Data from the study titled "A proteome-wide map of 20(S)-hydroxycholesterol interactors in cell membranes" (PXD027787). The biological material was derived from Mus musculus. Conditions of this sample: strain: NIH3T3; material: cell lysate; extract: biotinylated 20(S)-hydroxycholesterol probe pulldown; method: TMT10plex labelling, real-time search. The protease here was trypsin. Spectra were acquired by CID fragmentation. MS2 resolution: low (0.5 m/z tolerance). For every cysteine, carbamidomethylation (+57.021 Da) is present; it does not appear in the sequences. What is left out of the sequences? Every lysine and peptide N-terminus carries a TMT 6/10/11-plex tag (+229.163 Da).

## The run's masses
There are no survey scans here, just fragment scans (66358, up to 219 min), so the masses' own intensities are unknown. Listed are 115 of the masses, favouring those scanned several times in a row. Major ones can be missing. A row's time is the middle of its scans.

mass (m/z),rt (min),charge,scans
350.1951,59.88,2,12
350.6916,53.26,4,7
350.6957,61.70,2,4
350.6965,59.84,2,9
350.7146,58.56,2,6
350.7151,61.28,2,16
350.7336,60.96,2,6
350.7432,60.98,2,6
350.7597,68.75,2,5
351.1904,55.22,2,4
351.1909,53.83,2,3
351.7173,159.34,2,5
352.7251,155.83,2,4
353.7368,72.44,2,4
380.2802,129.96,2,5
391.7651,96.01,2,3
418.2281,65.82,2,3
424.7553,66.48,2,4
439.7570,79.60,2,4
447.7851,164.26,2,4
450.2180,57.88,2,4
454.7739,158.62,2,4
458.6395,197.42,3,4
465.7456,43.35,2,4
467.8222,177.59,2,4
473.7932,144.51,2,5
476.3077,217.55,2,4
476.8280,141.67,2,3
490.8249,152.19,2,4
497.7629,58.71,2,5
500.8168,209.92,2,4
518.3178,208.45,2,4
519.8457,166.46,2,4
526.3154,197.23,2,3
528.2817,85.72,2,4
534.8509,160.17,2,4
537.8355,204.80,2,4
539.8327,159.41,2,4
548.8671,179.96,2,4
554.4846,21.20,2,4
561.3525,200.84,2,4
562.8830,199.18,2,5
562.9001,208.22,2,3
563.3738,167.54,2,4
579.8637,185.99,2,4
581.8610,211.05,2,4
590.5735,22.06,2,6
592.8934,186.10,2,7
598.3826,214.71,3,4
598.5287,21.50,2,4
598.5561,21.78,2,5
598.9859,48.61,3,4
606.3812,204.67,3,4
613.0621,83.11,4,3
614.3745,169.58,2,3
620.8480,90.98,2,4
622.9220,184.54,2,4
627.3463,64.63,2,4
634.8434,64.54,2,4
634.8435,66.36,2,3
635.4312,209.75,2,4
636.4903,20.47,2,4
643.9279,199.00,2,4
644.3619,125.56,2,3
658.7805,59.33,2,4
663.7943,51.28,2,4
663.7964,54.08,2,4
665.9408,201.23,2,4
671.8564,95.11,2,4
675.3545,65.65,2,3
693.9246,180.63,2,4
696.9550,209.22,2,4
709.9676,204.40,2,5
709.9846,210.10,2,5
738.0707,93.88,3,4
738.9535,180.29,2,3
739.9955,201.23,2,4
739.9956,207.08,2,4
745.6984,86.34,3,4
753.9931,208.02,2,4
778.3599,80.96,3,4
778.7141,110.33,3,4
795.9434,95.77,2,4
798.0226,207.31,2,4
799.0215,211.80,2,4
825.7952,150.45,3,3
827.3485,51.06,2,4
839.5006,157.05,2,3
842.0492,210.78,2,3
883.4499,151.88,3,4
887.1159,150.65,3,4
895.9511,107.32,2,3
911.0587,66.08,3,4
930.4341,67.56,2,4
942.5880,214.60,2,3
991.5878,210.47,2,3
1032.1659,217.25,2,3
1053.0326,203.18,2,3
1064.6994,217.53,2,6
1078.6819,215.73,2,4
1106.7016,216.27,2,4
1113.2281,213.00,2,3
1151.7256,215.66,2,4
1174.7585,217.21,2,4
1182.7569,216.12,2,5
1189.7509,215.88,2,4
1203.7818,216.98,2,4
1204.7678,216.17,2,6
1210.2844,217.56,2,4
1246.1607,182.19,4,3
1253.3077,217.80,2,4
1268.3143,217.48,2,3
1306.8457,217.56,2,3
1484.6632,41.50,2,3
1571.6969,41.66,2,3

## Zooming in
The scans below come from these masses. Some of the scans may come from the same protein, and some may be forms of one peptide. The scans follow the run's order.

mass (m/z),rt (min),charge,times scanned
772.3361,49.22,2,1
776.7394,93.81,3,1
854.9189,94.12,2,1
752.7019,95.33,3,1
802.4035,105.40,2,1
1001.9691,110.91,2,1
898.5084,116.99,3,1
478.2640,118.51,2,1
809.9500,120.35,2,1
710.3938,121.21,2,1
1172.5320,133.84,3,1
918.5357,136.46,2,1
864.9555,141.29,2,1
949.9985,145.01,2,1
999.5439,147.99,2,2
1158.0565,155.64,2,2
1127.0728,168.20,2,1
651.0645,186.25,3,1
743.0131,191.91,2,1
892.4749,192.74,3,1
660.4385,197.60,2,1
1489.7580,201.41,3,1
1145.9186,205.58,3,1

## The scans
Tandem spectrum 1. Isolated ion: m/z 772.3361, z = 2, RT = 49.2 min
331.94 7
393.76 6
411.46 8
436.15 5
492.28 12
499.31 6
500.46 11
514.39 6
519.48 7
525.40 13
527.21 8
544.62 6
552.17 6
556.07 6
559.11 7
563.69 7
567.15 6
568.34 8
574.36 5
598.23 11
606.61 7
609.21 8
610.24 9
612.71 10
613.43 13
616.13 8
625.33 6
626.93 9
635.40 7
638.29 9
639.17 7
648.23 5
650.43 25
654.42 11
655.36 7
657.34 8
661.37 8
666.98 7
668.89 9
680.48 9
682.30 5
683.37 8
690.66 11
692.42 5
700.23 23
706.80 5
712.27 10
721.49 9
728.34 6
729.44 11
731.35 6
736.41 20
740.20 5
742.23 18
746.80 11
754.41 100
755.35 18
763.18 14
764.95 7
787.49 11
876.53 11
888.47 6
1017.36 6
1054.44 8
Fragment matches: -
First choice: unassigned

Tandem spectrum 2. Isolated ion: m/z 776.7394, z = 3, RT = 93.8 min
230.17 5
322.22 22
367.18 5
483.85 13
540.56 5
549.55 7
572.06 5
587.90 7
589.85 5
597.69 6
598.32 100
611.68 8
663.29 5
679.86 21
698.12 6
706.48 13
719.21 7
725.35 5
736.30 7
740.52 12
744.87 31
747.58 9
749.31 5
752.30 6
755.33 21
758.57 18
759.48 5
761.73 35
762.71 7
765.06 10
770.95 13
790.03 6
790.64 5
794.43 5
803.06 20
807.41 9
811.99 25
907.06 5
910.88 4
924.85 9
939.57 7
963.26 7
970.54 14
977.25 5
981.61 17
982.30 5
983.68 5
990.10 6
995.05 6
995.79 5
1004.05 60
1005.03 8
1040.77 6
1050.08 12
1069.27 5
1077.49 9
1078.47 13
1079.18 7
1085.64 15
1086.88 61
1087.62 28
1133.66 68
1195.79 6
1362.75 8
Fragment matches: {"y2 +FR": 322.22, "y6": 706.48, "y7 +T": 807.41, "y8 +Y": 970.54, "y9 +Y": 1133.66, "y11 +ND": 1362.75, "y13^2 +KE": 924.85, "y14^2 +I": 981.61, "b1 +H": 367.18, "b4^2 +IKE": 483.85, "b6 +ND": 1195.79, "b6^2": 598.32, "b7^2 +Y": 679.86, "b8^2 +Y": 761.73, "b9^2 +T": 811.99, "b12^2 +PTG": 939.57, "b13^2 +E": 1004.05, "b14^2 +F": 1077.49, "b9-H2O^2": 803.06, "b13-H2O^2": 995.05, "precursor-H2O^3": 770.95}
First choice: HIKENDYYTPTGEFR [firm]
From: Dolichyl-diphosphooligosaccharide--protein glycosyltransferase subunit STT3A (Stt3a, P46978)

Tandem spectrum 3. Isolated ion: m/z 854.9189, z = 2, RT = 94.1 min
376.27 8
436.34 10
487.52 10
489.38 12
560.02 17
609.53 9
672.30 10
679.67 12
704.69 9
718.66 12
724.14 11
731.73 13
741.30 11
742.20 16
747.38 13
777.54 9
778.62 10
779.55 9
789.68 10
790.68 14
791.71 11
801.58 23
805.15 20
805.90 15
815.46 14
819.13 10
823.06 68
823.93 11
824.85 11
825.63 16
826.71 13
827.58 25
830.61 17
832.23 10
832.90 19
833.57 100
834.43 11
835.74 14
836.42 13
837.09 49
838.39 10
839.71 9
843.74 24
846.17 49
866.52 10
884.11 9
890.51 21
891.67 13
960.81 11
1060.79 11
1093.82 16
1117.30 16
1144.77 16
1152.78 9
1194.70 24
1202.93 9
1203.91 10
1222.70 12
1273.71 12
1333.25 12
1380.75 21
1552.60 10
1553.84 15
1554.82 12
Fragment matches: {"y3 +FNR": 436.34, "y7": 866.52, "y10 +AQE": 1194.70, "y12 +GE": 1380.75, "b6": 843.74, "b9 +TAE": 1144.77, "b10 +E": 1273.71, "b6-H2O": 825.63, "a3": 487.52, "precursor-H2O^2": 846.17}
First choice: VGEAQETAEEFNR [good]
From: Cyclin-D1-binding protein 1 (Ccndbp1, Q3TVC7)

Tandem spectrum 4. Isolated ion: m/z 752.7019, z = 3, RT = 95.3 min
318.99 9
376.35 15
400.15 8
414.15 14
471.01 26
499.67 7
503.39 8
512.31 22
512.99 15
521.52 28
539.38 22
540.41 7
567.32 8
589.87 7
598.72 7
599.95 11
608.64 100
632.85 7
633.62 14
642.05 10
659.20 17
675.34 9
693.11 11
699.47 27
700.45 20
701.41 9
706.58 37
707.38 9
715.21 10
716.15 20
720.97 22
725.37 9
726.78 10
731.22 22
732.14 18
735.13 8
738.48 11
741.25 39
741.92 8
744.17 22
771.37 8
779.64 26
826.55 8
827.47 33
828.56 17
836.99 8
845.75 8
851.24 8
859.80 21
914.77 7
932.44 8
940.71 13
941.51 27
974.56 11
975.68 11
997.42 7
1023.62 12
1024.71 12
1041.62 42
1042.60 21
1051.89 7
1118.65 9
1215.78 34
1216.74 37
Fragment matches: {"y1 +K": 376.35, "y2 +Y": 539.38, "y3 +C": 699.47, "y4 +Q": 827.47, "y5 +F": 974.56, "y7 +GS": 1118.65, "y8 +P": 1215.78, "y8^2": 608.64, "y9^2 +T": 659.20, "y10^2 +N": 716.15, "y12^2 +CV": 845.75, "b3 +AEH": 567.32, "b5 +CV": 826.55, "b6^2 +N": 471.01, "b7 +T": 1041.62, "b7^2": 521.52, "b10^2 +PGS": 642.05, "b12^2 +FQ": 779.64, "b13^2 +C": 859.80, "b7-H2O^2": 512.31, "b10-H2O^2": 632.85, "b11-H2O^2": 706.58, "y2 iso1": 540.41, "y4 iso1": 828.56, "b7 iso1": 1042.60}
First choice: AEHCVNTPGSFQCYK [firm]
From: Fibulin-2 (Fbln2, P37889)

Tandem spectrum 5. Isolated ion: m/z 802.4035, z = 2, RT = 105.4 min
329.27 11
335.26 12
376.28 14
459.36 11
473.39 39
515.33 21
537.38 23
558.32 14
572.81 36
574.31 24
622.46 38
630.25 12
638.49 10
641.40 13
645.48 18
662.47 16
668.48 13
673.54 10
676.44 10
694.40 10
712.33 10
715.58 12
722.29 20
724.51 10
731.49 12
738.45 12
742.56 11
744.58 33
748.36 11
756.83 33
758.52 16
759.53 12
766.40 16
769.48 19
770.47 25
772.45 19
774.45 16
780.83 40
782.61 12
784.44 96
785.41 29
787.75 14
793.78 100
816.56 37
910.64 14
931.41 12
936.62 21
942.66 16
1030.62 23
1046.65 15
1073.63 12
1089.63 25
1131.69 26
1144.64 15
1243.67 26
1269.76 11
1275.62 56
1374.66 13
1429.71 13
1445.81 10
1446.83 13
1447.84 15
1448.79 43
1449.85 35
Fragment matches: {"y5": 668.48, "y6 +N": 782.61, "y8 +CF": 1089.63, "y10 +GE": 1275.62, "y10^2": 638.49, "b1 +V": 329.27, "b3 +GE": 515.33, "b6 +CFN": 936.62, "b7 +H": 1073.63, "b8 +A": 1144.64, "b8^2": 572.81, "b9 +V": 1243.67, "b9^2": 622.46, "b10 +W": 1429.71, "b10^2": 715.58, "precursor-H2O^2": 793.78}
First choice: VGECFNHAVWR [firm]
From: Phosphatidylinositol-3-phosphatase SAC1 (Sacm1l, Q9EP69)

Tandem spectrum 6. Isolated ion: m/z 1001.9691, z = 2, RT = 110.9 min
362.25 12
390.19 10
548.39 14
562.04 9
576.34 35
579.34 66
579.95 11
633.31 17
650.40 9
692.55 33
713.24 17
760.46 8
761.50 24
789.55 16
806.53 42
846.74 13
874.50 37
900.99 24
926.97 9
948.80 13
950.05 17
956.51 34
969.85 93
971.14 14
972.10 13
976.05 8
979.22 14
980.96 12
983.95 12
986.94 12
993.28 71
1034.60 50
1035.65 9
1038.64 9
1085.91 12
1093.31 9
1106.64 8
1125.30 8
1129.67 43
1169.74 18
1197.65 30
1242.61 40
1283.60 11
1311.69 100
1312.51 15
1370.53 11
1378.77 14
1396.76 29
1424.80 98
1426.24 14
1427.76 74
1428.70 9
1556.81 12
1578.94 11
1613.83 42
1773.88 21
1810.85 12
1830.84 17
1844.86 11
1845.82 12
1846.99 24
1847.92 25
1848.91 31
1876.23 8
Fragment matches: {"y5": 579.34, "y6 +L": 692.55, "y7 +N": 806.53, "y9 +CY": 1129.67, "y10 +L": 1242.61, "y12 +GQ": 1427.76, "y13 +E": 1556.81, "y14 +G": 1613.83, "b1 +C": 390.19, "b3 +GE": 576.34, "b4 +G": 633.31, "b5 +Q": 761.50, "b6 +L": 874.50, "b7 +C": 1034.60, "b8 +Y": 1197.65, "b9 +N": 1311.69, "b10 +L": 1424.80, "b12 +PG": 1578.94, "y7-NH3": 789.55, "b14-H2O": 1810.85, "a1": 362.25, "a3": 548.39, "a10": 1396.76, "precursor-H2O^2": 993.28, "b7 iso1": 1035.65, "b9 iso1": 1312.51, "y12 iso1": 1428.70}
First choice: CGEGQLCYNLPGSYR [firm]
From: Fibulin-2 (Fbln2, P37889)

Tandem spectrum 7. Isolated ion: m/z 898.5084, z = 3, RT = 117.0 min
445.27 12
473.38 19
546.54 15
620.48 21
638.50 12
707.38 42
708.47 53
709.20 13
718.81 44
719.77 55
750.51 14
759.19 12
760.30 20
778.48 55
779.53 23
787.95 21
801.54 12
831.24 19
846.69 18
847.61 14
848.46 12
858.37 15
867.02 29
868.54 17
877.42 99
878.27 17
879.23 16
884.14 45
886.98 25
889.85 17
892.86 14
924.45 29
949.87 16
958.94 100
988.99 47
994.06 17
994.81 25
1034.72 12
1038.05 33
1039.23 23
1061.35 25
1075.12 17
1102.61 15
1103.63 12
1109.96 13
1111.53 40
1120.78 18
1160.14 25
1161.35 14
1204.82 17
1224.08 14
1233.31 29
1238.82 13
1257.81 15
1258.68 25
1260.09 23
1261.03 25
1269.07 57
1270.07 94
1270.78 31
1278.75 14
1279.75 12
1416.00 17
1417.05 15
Fragment matches: {"y3 +GLK": 546.54, "y7": 1204.82, "y9 +PN": 1416.00, "y9^2": 708.47, "y10^2 +T": 759.19, "y11^2 +G": 787.95, "y12^2 +S": 831.24, "y15^2 +PSA": 958.94, "y16^2 +A": 994.06, "y17^2 +S": 1038.05, "y18^2 +F": 1111.53, "b3 +GSV": 473.38, "b4 +F": 620.48, "b5 +S": 707.38, "b6 +A": 778.48, "b10": 1120.78, "b12 +GT": 1278.75, "b15^2 +PNK": 924.45, "b16^2 +E": 988.99, "a3": 445.27, "precursor-H2O^3": 892.86, "b6 iso1": 779.53, "b12 iso1": 1279.75, "y9 iso1": 1417.05}
First choice: GSVFSAPSASGTPNKETAGLK [firm]
From: Caldesmon 1 (Cald1, E9QA15)

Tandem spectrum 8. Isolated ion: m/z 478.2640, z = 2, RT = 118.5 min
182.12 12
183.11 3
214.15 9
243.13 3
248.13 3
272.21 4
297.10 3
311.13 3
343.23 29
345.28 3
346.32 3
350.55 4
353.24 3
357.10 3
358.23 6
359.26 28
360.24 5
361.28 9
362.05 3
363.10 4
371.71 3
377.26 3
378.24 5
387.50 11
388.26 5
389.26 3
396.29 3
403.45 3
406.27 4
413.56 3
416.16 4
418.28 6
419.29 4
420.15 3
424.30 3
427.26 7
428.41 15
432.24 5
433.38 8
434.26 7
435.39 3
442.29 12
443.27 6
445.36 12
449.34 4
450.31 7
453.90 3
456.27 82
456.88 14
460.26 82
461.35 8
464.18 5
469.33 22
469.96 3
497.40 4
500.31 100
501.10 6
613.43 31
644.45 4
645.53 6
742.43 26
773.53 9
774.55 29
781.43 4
Fragment matches: -
First choice: no reliable match

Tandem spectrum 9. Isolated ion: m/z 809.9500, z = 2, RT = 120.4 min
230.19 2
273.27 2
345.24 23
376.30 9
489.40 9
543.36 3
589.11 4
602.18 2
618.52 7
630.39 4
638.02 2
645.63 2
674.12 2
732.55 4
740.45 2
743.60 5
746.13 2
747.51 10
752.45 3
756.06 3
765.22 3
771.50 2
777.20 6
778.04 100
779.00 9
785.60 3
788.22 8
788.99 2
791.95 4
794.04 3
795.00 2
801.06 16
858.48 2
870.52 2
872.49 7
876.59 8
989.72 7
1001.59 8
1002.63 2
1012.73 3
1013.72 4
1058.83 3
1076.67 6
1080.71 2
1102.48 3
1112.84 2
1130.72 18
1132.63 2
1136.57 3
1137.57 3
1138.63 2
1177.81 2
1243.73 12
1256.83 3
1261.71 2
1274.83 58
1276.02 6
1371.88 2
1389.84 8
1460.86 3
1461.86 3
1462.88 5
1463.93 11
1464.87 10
Fragment matches: {"y1 +K": 376.30, "y2 +I": 489.40, "y3 +E": 618.52, "y4 +E": 747.51, "y5 +E": 876.59, "y6 +L": 989.72, "y7 +S": 1076.67, "y8 +T": 1177.81, "y9 +P": 1274.83, "y9^2": 638.02, "b1 +D": 345.24, "b3 +PT": 543.36, "b4 +S": 630.39, "b5 +L": 743.60, "b6 +E": 872.49, "b7 +E": 1001.59, "b8 +E": 1130.72, "b9 +I": 1243.73, "y5-H2O": 858.48, "y9-H2O": 1256.83, "precursor-H2O^2": 801.06, "b7 iso1": 1002.63, "y9 iso1": 1276.02}
First choice: DPTSLEEEIK [firm]
From: Glycerol-3-phosphate acyltransferase 4 (Gpat4, Q8K2C8)

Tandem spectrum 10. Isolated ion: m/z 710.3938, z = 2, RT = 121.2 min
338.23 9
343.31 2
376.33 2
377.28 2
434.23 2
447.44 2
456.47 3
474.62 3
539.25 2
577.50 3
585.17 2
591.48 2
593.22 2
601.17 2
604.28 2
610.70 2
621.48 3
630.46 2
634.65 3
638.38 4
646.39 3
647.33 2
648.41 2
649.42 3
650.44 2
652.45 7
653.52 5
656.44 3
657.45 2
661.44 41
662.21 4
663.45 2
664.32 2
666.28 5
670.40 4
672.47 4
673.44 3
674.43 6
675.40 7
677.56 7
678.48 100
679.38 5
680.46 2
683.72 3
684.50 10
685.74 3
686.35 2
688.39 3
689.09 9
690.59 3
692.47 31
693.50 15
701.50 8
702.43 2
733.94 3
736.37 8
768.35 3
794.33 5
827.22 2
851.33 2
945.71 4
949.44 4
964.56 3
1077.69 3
Fragment matches: {"y6": 736.37, "y7 +D": 851.33, "y8 +I": 964.56, "y9 +L": 1077.69, "b1 +I": 343.31, "b2 +L": 456.47, "b4 +ID": 684.50, "a4": 656.44, "precursor-H2O^2": 701.50}
First choice: ILIDVSNNM(ox)R [good]
From: Metalloreductase STEAP2 (Steap2, Q8BWB6)

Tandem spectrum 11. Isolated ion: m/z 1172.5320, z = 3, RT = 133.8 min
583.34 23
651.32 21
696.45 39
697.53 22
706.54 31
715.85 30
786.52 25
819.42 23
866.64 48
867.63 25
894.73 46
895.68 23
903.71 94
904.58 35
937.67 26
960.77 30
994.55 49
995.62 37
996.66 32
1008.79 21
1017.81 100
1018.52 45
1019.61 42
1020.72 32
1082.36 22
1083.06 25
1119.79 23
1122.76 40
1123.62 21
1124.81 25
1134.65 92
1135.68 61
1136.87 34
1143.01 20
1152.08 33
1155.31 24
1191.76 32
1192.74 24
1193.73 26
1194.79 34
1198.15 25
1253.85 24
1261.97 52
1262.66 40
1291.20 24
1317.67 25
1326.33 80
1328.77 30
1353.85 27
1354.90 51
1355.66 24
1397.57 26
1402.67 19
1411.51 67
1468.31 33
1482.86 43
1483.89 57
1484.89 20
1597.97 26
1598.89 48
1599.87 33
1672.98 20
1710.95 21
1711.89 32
Fragment matches: {"y4": 583.34, "y5 +L": 696.45, "y7 +GI": 866.64, "y8 +A": 937.67, "y9 +G": 994.55, "y10 +Q": 1122.76, "y11 +A": 1193.73, "y12 +C": 1353.85, "y13 +E": 1482.86, "y15 +ID": 1710.95, "b4": 706.54, "b5 +L": 819.42, "b8 +AED": 1134.65, "b10 +GH": 1328.77, "b14^2": 903.71, "b16^2 +ID": 1017.81, "b17^2 +E": 1082.36, "b20^2 +CAQ": 1261.97, "b27^2": 1597.97, "y21^2 or b9": 1191.76, "y5 iso1": 697.53, "y7 iso1": 867.63, "y9 iso1": 995.62, "y10 iso1": 1123.62, "b8 iso1": 1135.68}
First choice: QGYQLAEDGHTCTDIDECAQGAGILCTFR [firm]
From: Fibulin-2 (Fbln2, P37889)

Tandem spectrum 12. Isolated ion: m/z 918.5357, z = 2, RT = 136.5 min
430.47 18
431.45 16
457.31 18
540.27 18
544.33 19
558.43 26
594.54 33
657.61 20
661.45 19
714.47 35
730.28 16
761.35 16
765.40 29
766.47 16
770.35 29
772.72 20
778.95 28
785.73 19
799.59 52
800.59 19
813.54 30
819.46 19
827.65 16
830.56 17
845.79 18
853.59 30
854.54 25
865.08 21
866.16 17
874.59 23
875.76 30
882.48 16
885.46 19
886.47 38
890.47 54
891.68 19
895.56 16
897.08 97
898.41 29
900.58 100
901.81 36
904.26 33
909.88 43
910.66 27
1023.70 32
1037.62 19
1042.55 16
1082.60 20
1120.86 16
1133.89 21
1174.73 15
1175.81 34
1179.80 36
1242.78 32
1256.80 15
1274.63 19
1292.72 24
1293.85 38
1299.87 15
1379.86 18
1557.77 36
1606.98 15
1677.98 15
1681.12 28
Fragment matches: {"y3 +FAK": 594.54, "y6 +SGD": 853.59, "y8 +IG": 1023.70, "y10 +GV": 1179.80, "y12 +TV": 1379.86, "b2 +QV": 457.31, "b3 +T": 558.43, "b4 +V": 657.61, "b5 +G": 714.47, "b6 +V": 813.54, "b11": 1242.78, "y2-NH3": 430.47, "precursor-H2O^2": 909.88}
First choice: QVTVGVIGSGDFAK [firm]
From: Metalloreductase STEAP2 (Steap2, Q8BWB6)

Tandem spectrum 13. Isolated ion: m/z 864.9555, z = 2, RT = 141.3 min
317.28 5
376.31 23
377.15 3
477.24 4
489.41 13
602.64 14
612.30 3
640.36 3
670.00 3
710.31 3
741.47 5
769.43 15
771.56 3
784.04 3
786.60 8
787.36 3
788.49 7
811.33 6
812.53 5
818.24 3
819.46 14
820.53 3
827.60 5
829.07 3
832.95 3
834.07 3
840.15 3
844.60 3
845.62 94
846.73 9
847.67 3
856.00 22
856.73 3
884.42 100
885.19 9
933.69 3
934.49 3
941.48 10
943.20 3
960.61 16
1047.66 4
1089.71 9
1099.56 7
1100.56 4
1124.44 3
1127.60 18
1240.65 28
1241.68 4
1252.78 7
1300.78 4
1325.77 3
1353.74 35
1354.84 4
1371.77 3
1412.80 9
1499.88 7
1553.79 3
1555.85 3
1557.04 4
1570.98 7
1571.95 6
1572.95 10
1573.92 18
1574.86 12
Fragment matches: {"y1 +K": 376.31, "y2 +I": 489.41, "y3 +L": 602.64, "y4 +W": 788.49, "y5 +G": 845.62, "y6 +D": 960.61, "y7 +E": 1089.71, "y8 +Y": 1252.78, "y9 +C": 1412.80, "b1 +S": 317.28, "b2 +C": 477.24, "b3 +Y": 640.36, "b4 +E": 769.43, "b5 +D": 884.42, "b6 +G": 941.48, "b7 +W": 1127.60, "b8 +L": 1240.65, "b9 +I": 1353.74, "y4-NH3": 771.56, "y5-H2O": 827.60, "a3": 612.30, "a4": 741.47, "a7": 1099.56, "a9": 1325.77, "precursor-H2O^2": 856.00, "y1 iso1": 377.15, "y5 iso1": 846.73, "b8 iso1": 1241.68, "b9 iso1": 1354.84}
First choice: SCYEDGWLIK [firm]
From: Glycine cleavage system H protein, mitochondrial (Gcsh, Q91WK5)

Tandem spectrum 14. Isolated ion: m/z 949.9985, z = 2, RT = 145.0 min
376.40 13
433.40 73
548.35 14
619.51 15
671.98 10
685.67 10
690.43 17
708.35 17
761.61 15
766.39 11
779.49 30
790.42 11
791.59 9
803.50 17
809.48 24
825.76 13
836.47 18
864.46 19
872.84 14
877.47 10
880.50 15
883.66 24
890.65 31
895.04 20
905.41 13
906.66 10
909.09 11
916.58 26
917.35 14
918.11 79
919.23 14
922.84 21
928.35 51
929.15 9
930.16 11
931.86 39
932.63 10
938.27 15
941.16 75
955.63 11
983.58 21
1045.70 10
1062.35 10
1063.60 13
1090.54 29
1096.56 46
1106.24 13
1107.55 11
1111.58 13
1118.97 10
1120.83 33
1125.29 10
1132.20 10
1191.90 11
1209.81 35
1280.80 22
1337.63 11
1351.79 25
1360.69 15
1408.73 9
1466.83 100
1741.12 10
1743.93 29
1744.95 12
Fragment matches: {"y1 +K": 376.40, "y2 +G": 433.40, "y3 +D": 548.35, "y4 +A": 619.51, "y6 +LA": 803.50, "y7 +L": 916.58, "y8 +F": 1063.60, "y9 +G": 1120.83, "y10 +A": 1191.90, "b4": 708.35, "b5 +A": 779.49, "b6 +G": 836.47, "b7 +F": 983.58, "b8 +L": 1096.56, "b9 +L": 1209.81, "b10 +A": 1280.80, "b11 +A": 1351.79, "b12 +D": 1466.83, "y8-H2O": 1045.70, "b5-H2O": 761.61, "y5 or b4-H2O": 690.43, "precursor-H2O^2": 941.16}
First choice: CSCAAGFLLAADGK [firm]
From: Fibulin-2 (Fbln2, P37889)

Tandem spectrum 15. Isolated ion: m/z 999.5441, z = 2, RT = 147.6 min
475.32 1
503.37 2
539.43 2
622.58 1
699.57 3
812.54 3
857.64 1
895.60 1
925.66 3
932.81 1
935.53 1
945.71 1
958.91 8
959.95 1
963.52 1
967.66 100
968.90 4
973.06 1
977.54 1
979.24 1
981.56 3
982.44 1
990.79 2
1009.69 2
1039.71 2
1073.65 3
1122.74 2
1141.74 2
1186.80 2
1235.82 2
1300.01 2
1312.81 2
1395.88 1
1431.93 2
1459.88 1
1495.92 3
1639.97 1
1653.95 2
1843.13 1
Fragment matches: {"y2 +YK": 539.43, "y6": 1073.65, "y7 +L": 1186.80, "y10 +PVL": 1495.92, "b3 +EGS": 503.37, "b5 +PV": 699.57, "b6 +L": 812.54, "b7 +L": 925.66, "b8 +N": 1039.71, "b10 +CL": 1312.81, "b11 +M(ox)": 1459.88, "a3": 475.32, "a11": 1431.93}
First choice: EGSPVLLNCLM(ox)YK [good]
From: Dolichyl-diphosphooligosaccharide--protein glycosyltransferase subunit STT3A (Stt3a, P46978)

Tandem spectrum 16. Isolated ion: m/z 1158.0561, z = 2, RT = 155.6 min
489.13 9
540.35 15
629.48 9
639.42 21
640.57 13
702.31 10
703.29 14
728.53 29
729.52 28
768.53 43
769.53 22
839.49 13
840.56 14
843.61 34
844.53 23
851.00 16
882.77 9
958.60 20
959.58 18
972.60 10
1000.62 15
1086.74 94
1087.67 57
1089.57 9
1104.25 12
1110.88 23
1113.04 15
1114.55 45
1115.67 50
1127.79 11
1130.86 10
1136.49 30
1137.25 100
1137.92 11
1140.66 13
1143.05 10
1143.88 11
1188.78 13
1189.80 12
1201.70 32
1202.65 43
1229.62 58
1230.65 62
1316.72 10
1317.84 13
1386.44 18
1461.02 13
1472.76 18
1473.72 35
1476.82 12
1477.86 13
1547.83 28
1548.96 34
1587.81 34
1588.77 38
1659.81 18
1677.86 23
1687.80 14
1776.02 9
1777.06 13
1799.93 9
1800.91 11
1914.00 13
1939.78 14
Fragment matches: {"y5": 629.48, "y6 +V": 728.53, "y7 +D": 843.61, "y8 +D": 958.60, "y10 +GA": 1086.74, "y11 +D": 1201.70, "y12 +D": 1316.72, "y13 +C": 1476.82, "y14 +A": 1547.83, "y16 +VE": 1776.02, "b2 +FY": 540.35, "b3 +V": 639.42, "b4 +E": 768.53, "b5 +A": 839.49, "b7 +CD": 1114.55, "b8 +D": 1229.62, "b11 +GAD": 1472.76, "b12 +D": 1587.81, "b14 +VL": 1799.93, "y15-NH3": 1659.81, "b4 iso1": 769.53, "y7 iso1": 844.53, "y10 iso1": 1087.67, "y13 iso1": 1477.86, "b12 iso1": 1588.77, "b14 iso1": 1800.91}
First choice: FYVEACDDGADDVLIIDR [firm]
From: Phosphatidylinositol-3-phosphatase SAC1 (Sacm1l, Q9EP69)

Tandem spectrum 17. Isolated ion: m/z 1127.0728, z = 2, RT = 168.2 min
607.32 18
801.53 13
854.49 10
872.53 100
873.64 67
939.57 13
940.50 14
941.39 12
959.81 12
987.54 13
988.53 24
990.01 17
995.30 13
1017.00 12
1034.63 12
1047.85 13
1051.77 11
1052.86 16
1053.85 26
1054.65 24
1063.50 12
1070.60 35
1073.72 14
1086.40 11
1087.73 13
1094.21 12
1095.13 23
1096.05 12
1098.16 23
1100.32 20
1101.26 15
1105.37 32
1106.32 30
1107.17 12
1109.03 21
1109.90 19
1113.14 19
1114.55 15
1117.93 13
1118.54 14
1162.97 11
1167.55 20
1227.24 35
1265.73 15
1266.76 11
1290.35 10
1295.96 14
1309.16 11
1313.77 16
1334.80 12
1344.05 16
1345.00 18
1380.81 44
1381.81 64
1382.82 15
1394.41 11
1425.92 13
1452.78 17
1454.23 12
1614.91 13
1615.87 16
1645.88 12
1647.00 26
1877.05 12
Fragment matches: {"y7": 801.53, "y8 +A": 872.53, "y9 +D": 987.54, "y12 +NIV": 1313.77, "y15 +GFQ(deam)": 1647.00, "y17 +TE": 1877.05, "b3 +FTE": 607.32, "b6 +GFQ(deam)": 940.50, "b7 +N": 1054.65, "b8 +I": 1167.55, "b10 +VD": 1381.81, "b11 +A": 1452.78, "b12 +Y": 1615.87, "y8-H2O": 854.49, "y8 iso1": 873.64, "b10 iso1": 1382.82}
First choice: FTEGFQ(deam)NIVDAYGVGSYR [tentative]; alternatively FTEGFQN(deam)IVDAYGVGSYR [speculative]; alternatively FTEGFQNIVDAYGVGSYR at M+1 [speculative]
A deamidated peptide is hard to tell from a heavier isotope of the unmodified one.
From: V-type proton ATPase 116 kDa subunit a 2 (Atp6v0a2, P15920), if the peptide is right

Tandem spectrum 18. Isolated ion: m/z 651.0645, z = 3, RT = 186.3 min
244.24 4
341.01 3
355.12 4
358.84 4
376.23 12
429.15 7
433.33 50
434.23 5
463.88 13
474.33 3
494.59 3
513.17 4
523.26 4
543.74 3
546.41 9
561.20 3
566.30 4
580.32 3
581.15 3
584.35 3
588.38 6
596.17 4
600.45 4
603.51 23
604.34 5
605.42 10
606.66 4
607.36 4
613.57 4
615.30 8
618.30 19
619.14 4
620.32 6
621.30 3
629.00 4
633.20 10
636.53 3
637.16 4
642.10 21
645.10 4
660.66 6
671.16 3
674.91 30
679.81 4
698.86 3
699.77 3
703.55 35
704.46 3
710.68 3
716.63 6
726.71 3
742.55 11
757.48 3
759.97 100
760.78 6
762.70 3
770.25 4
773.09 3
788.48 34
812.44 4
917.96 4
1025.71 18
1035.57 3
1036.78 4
Fragment matches: {"y1 +K": 376.23, "y2 +G": 433.33, "y3 +L": 546.41, "y4 +G": 603.51, "y5 +I": 716.63, "y7^2 +PI": 463.88, "y9^2 +PW": 605.42, "b5": 742.55, "b7 +PW": 1025.71, "b9^2 +PI": 618.30, "b10^2 +I": 674.91, "b11^2 +G": 703.55, "b12^2 +L": 759.97, "b13^2 +G": 788.48, "y2 iso1": 434.23, "y4 iso1": 604.34}
First choice: QEALAPWPIIGLGK [firm]
From: Transmembrane protein 245 (Tmem245, B1AZA5)

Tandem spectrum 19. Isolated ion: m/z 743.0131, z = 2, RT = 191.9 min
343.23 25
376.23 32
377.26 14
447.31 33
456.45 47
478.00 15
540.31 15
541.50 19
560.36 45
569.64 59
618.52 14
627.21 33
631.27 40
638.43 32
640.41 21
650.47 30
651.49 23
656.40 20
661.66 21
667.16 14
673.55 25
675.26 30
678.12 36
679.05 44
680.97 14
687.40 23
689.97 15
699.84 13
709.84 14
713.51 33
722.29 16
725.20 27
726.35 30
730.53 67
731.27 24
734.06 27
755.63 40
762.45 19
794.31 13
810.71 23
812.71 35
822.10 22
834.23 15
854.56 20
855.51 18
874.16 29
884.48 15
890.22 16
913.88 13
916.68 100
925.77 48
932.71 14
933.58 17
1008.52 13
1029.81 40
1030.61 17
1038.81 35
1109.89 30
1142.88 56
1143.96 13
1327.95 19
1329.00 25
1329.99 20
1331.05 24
Fragment matches: {"y2 +AK": 447.31, "y3 +L": 560.36, "y4 +L": 673.55, "y5 +G": 730.53, "y7 +SV": 916.68, "y8 +I": 1029.81, "y9 +L": 1142.88, "b1 +L": 343.23, "b2 +L": 456.45, "b3 +I": 569.64, "b5 +SV": 755.63, "b6 +G": 812.71, "b7 +L": 925.77, "b8 +L": 1038.81, "b9 +A": 1109.89, "a3": 541.50, "precursor-H2O^2": 734.06, "y9 iso1": 1143.96}
First choice: LLISVGLLAK [firm]
From: CMP-sialic acid transporter (Slc35a1, Q61420)

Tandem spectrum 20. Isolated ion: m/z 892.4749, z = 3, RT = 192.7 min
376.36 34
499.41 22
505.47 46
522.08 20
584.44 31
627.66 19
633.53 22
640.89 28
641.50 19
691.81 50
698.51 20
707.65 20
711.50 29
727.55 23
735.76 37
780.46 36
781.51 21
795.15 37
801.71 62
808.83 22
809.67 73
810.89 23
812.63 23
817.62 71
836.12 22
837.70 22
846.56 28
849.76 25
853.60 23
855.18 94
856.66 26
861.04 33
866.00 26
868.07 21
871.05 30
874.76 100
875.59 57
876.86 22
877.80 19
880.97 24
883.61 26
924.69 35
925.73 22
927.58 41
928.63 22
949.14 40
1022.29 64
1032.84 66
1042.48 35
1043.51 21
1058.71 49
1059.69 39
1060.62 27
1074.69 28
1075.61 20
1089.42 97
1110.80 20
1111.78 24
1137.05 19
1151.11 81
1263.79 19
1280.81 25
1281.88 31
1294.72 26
Fragment matches: {"y1 +K": 376.36, "y2 +E": 505.47, "y3 +Q": 633.53, "y4 +F": 780.46, "y5 +F": 927.58, "y6 +F": 1074.69, "y8 +GY": 1294.72, "y13^2": 876.86, "b6": 924.69, "b8 +DA": 1110.80, "b9^2 +G": 584.44, "b10 +I": 1280.81, "b10^2": 640.89, "b11^2 +T": 691.81, "b13^2 +GY": 801.71, "b16^2 +FFF": 1022.29, "b14-H2O^2": 866.00, "b4 or y9^2": 698.51, "y4 iso1": 781.51, "b6 iso1": 925.73, "y5 iso1": 928.63, "y6 iso1": 1075.61}
First choice: ENPQLLDAGITGYFFFQEK [firm]
From: Protein O-glucosyltransferase 3 (Poglut3, G5E897)

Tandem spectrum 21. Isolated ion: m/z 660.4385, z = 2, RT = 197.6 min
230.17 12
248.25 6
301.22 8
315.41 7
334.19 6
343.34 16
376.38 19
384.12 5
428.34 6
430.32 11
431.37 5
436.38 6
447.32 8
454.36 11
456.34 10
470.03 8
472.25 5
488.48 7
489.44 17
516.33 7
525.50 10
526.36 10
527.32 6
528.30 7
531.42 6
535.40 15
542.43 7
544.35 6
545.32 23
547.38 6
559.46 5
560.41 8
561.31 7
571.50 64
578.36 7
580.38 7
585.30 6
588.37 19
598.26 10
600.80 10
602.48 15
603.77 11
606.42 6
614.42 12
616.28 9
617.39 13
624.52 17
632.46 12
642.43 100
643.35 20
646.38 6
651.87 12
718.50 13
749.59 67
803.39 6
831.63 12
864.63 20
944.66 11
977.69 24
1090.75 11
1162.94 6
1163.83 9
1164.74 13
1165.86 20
Fragment matches: {"y1 +K": 376.38, "y2 +I": 489.44, "y3 +I": 602.48, "y4 +F": 749.59, "y5 +D": 864.63, "y6 +I": 977.69, "b1 +I": 343.34, "b2 +I": 456.34, "b3 +D": 571.50, "b4 +F": 718.50, "b5 +I": 831.63, "b6 +I": 944.66, "a1": 315.41, "a2": 428.34}
First choice: IIDFIIK [good]; alternatively LLDFLIK [speculative]; alternatively LLDFILK [speculative]
These differ only by I and L, which have the same mass.
From: MKIAA0225 protein (Nup205, Q6ZQG1)

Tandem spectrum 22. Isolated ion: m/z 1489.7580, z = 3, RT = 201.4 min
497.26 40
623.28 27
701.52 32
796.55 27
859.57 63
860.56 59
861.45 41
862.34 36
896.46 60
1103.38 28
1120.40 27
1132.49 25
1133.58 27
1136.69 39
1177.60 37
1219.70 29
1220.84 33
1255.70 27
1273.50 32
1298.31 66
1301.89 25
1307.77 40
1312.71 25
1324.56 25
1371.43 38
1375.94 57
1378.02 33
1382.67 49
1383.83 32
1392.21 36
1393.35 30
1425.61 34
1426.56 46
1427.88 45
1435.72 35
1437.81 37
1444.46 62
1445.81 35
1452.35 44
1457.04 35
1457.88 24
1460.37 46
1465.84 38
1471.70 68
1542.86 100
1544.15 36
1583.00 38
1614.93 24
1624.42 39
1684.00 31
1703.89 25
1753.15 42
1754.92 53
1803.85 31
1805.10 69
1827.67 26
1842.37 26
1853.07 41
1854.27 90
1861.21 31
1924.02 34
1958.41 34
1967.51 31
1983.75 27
Fragment matches: {"y6": 859.57, "y9 +CSL": 1219.70, "y10 +Y": 1382.67, "y14": 1753.15, "y19^2": 1133.58, "y24^2": 1392.21, "b5": 896.46, "b8 +TEE": 1255.70, "b9 +G": 1312.71, "b10 +I": 1425.61, "b15": 1853.07, "b19^2": 1136.69, "b29^2": 1703.89, "b31^2 +SL": 1803.85, "b28-H2O^2": 1614.93, "y10 iso1": 1383.83}
First choice: HEWITTEEGIGTVGISNFAQEALGDVVYCSLPEVGTK at M+2 [fair]; alternatively HEWITTEEGIGTVGISN(deam)FAQEALGDVVYCSLPEVGTK at M+1 [speculative]; alternatively HEWITTEEGIGTVGISNFAQ(deam)EALGDVVYCSLPEVGTK at M+1 [speculative]
A deamidated peptide is hard to tell from a heavier isotope of the unmodified one.
From: Glycine cleavage system H protein, mitochondrial (Gcsh, Q91WK5)

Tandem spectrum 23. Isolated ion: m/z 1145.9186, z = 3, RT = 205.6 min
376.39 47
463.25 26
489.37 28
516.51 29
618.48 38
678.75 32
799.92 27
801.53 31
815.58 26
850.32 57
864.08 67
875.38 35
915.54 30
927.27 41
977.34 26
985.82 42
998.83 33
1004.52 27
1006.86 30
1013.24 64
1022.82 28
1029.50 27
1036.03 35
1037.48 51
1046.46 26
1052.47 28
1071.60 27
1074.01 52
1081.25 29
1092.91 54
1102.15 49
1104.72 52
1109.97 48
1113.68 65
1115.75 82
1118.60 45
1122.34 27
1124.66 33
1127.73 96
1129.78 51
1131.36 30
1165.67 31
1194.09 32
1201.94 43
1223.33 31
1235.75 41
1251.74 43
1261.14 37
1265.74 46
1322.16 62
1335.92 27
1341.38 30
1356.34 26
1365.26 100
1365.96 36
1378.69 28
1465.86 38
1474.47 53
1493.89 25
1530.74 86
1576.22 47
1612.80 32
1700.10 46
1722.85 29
Fragment matches: {"y1 +K": 376.39, "y2 +L": 489.37, "y11": 1465.86, "y22^2": 1365.96, "b11^2": 799.92, "b15^2": 985.82, "b18^2 +TGE": 1129.78, "b22^2": 1365.26, "b24^2 +AF": 1474.47, "y3-H2O": 618.48, "b22-H2O^2 or b9": 1356.34, "b25^2 or y25^2": 1530.74}
First choice: FAQEN(deam)ELM(ox)FLETSALTGENVEEAFLK [tentative]; alternatively FAQENELM(ox)FLETSALTGENVEEAFLK at M+1 [speculative]; alternatively FAQ(deam)ENELM(ox)FLETSALTGENVEEAFLK [speculative]
From: Ras-related protein Rab-4B (Rab4b, Q91ZR1), if the peptide is right

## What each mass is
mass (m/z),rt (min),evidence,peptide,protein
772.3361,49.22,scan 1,unknown,-
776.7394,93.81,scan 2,HIKENDYYTPTGEFR,Stt3a
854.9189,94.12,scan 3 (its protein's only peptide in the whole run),VGEAQETAEEFNR,Ccndbp1 (rests on one peptide)
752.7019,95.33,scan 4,AEHCVNTPGSFQCYK,Fbln2
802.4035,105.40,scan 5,VGECFNHAVWR,Sacm1l
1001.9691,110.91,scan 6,CGEGQLCYNLPGSYR,Fbln2
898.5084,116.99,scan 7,GSVFSAPSASGTPNKETAGLK,Cald1
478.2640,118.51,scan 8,unknown,-
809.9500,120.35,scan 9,DPTSLEEEIK,Gpat4
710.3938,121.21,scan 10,ILIDVSNNM(ox)R,Steap2
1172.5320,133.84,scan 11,QGYQLAEDGHTCTDIDECAQGAGILCTFR,Fbln2
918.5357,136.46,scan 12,QVTVGVIGSGDFAK,Steap2
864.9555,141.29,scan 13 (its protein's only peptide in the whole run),SCYEDGWLIK,Gcsh (rests on one peptide)
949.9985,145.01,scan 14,CSCAAGFLLAADGK,Fbln2
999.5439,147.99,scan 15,EGSPVLLNCLM(ox)YK,Stt3a
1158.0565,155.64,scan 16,FYVEACDDGADDVLIIDR,Sacm1l
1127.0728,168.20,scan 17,FTEGFQ(deam)NIVDAYGVGSYR (only a guess),"Atp6v0a2, if the peptide is right"
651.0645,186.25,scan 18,QEALAPWPIIGLGK,Tmem245
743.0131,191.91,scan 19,LLISVGLLAK,Slc35a1
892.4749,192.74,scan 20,ENPQLLDAGITGYFFFQEK,Poglut3
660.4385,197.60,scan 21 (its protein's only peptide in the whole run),IIDFIIK,Nup205 (rests on one peptide)
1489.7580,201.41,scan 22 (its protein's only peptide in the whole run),HEWITTEEGIGTVGISNFAQEALGDVVYCSLPEVGTK at M+2 (uncertain),Gcsh (rests on one peptide)
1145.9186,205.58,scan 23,FAQEN(deam)ELM(ox)FLETSALTGENVEEAFLK (only a guess),"Rab4b, if the peptide is right"

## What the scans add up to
- Scans 2 and 15: 2 peptides of Dolichyl-diphosphooligosaccharide--protein glycosyltransferase subunit STT3A (Stt3a, P46978). These scans cover residues 611-625 and 629-641 of its 705 residues.
- Scans 4, 6, 11 and 14: 4 peptides of Fibulin-2 (Fbln2, P37889). These scans cover residues 770-784, 906-920, 963-976 and 1006-1034 of its 1221 residues.
- Scans 5 and 16: 2 peptides of Phosphatidylinositol-3-phosphatase SAC1 (Sacm1l, Q9EP69). These scans cover residues 18-35 and 81-91 of its 587 residues.
- Scans 10 and 12: 2 peptides of Metalloreductase STEAP2 (Steap2, Q8BWB6). These scans cover residues 29-42 and 111-120 of its 489 residues.
- Scans 13 and 22: 2 peptides of Glycine cleavage system H protein, mitochondrial (Gcsh, Q91WK5). These scans cover residues 54-90 and 134-143 of its 170 residues.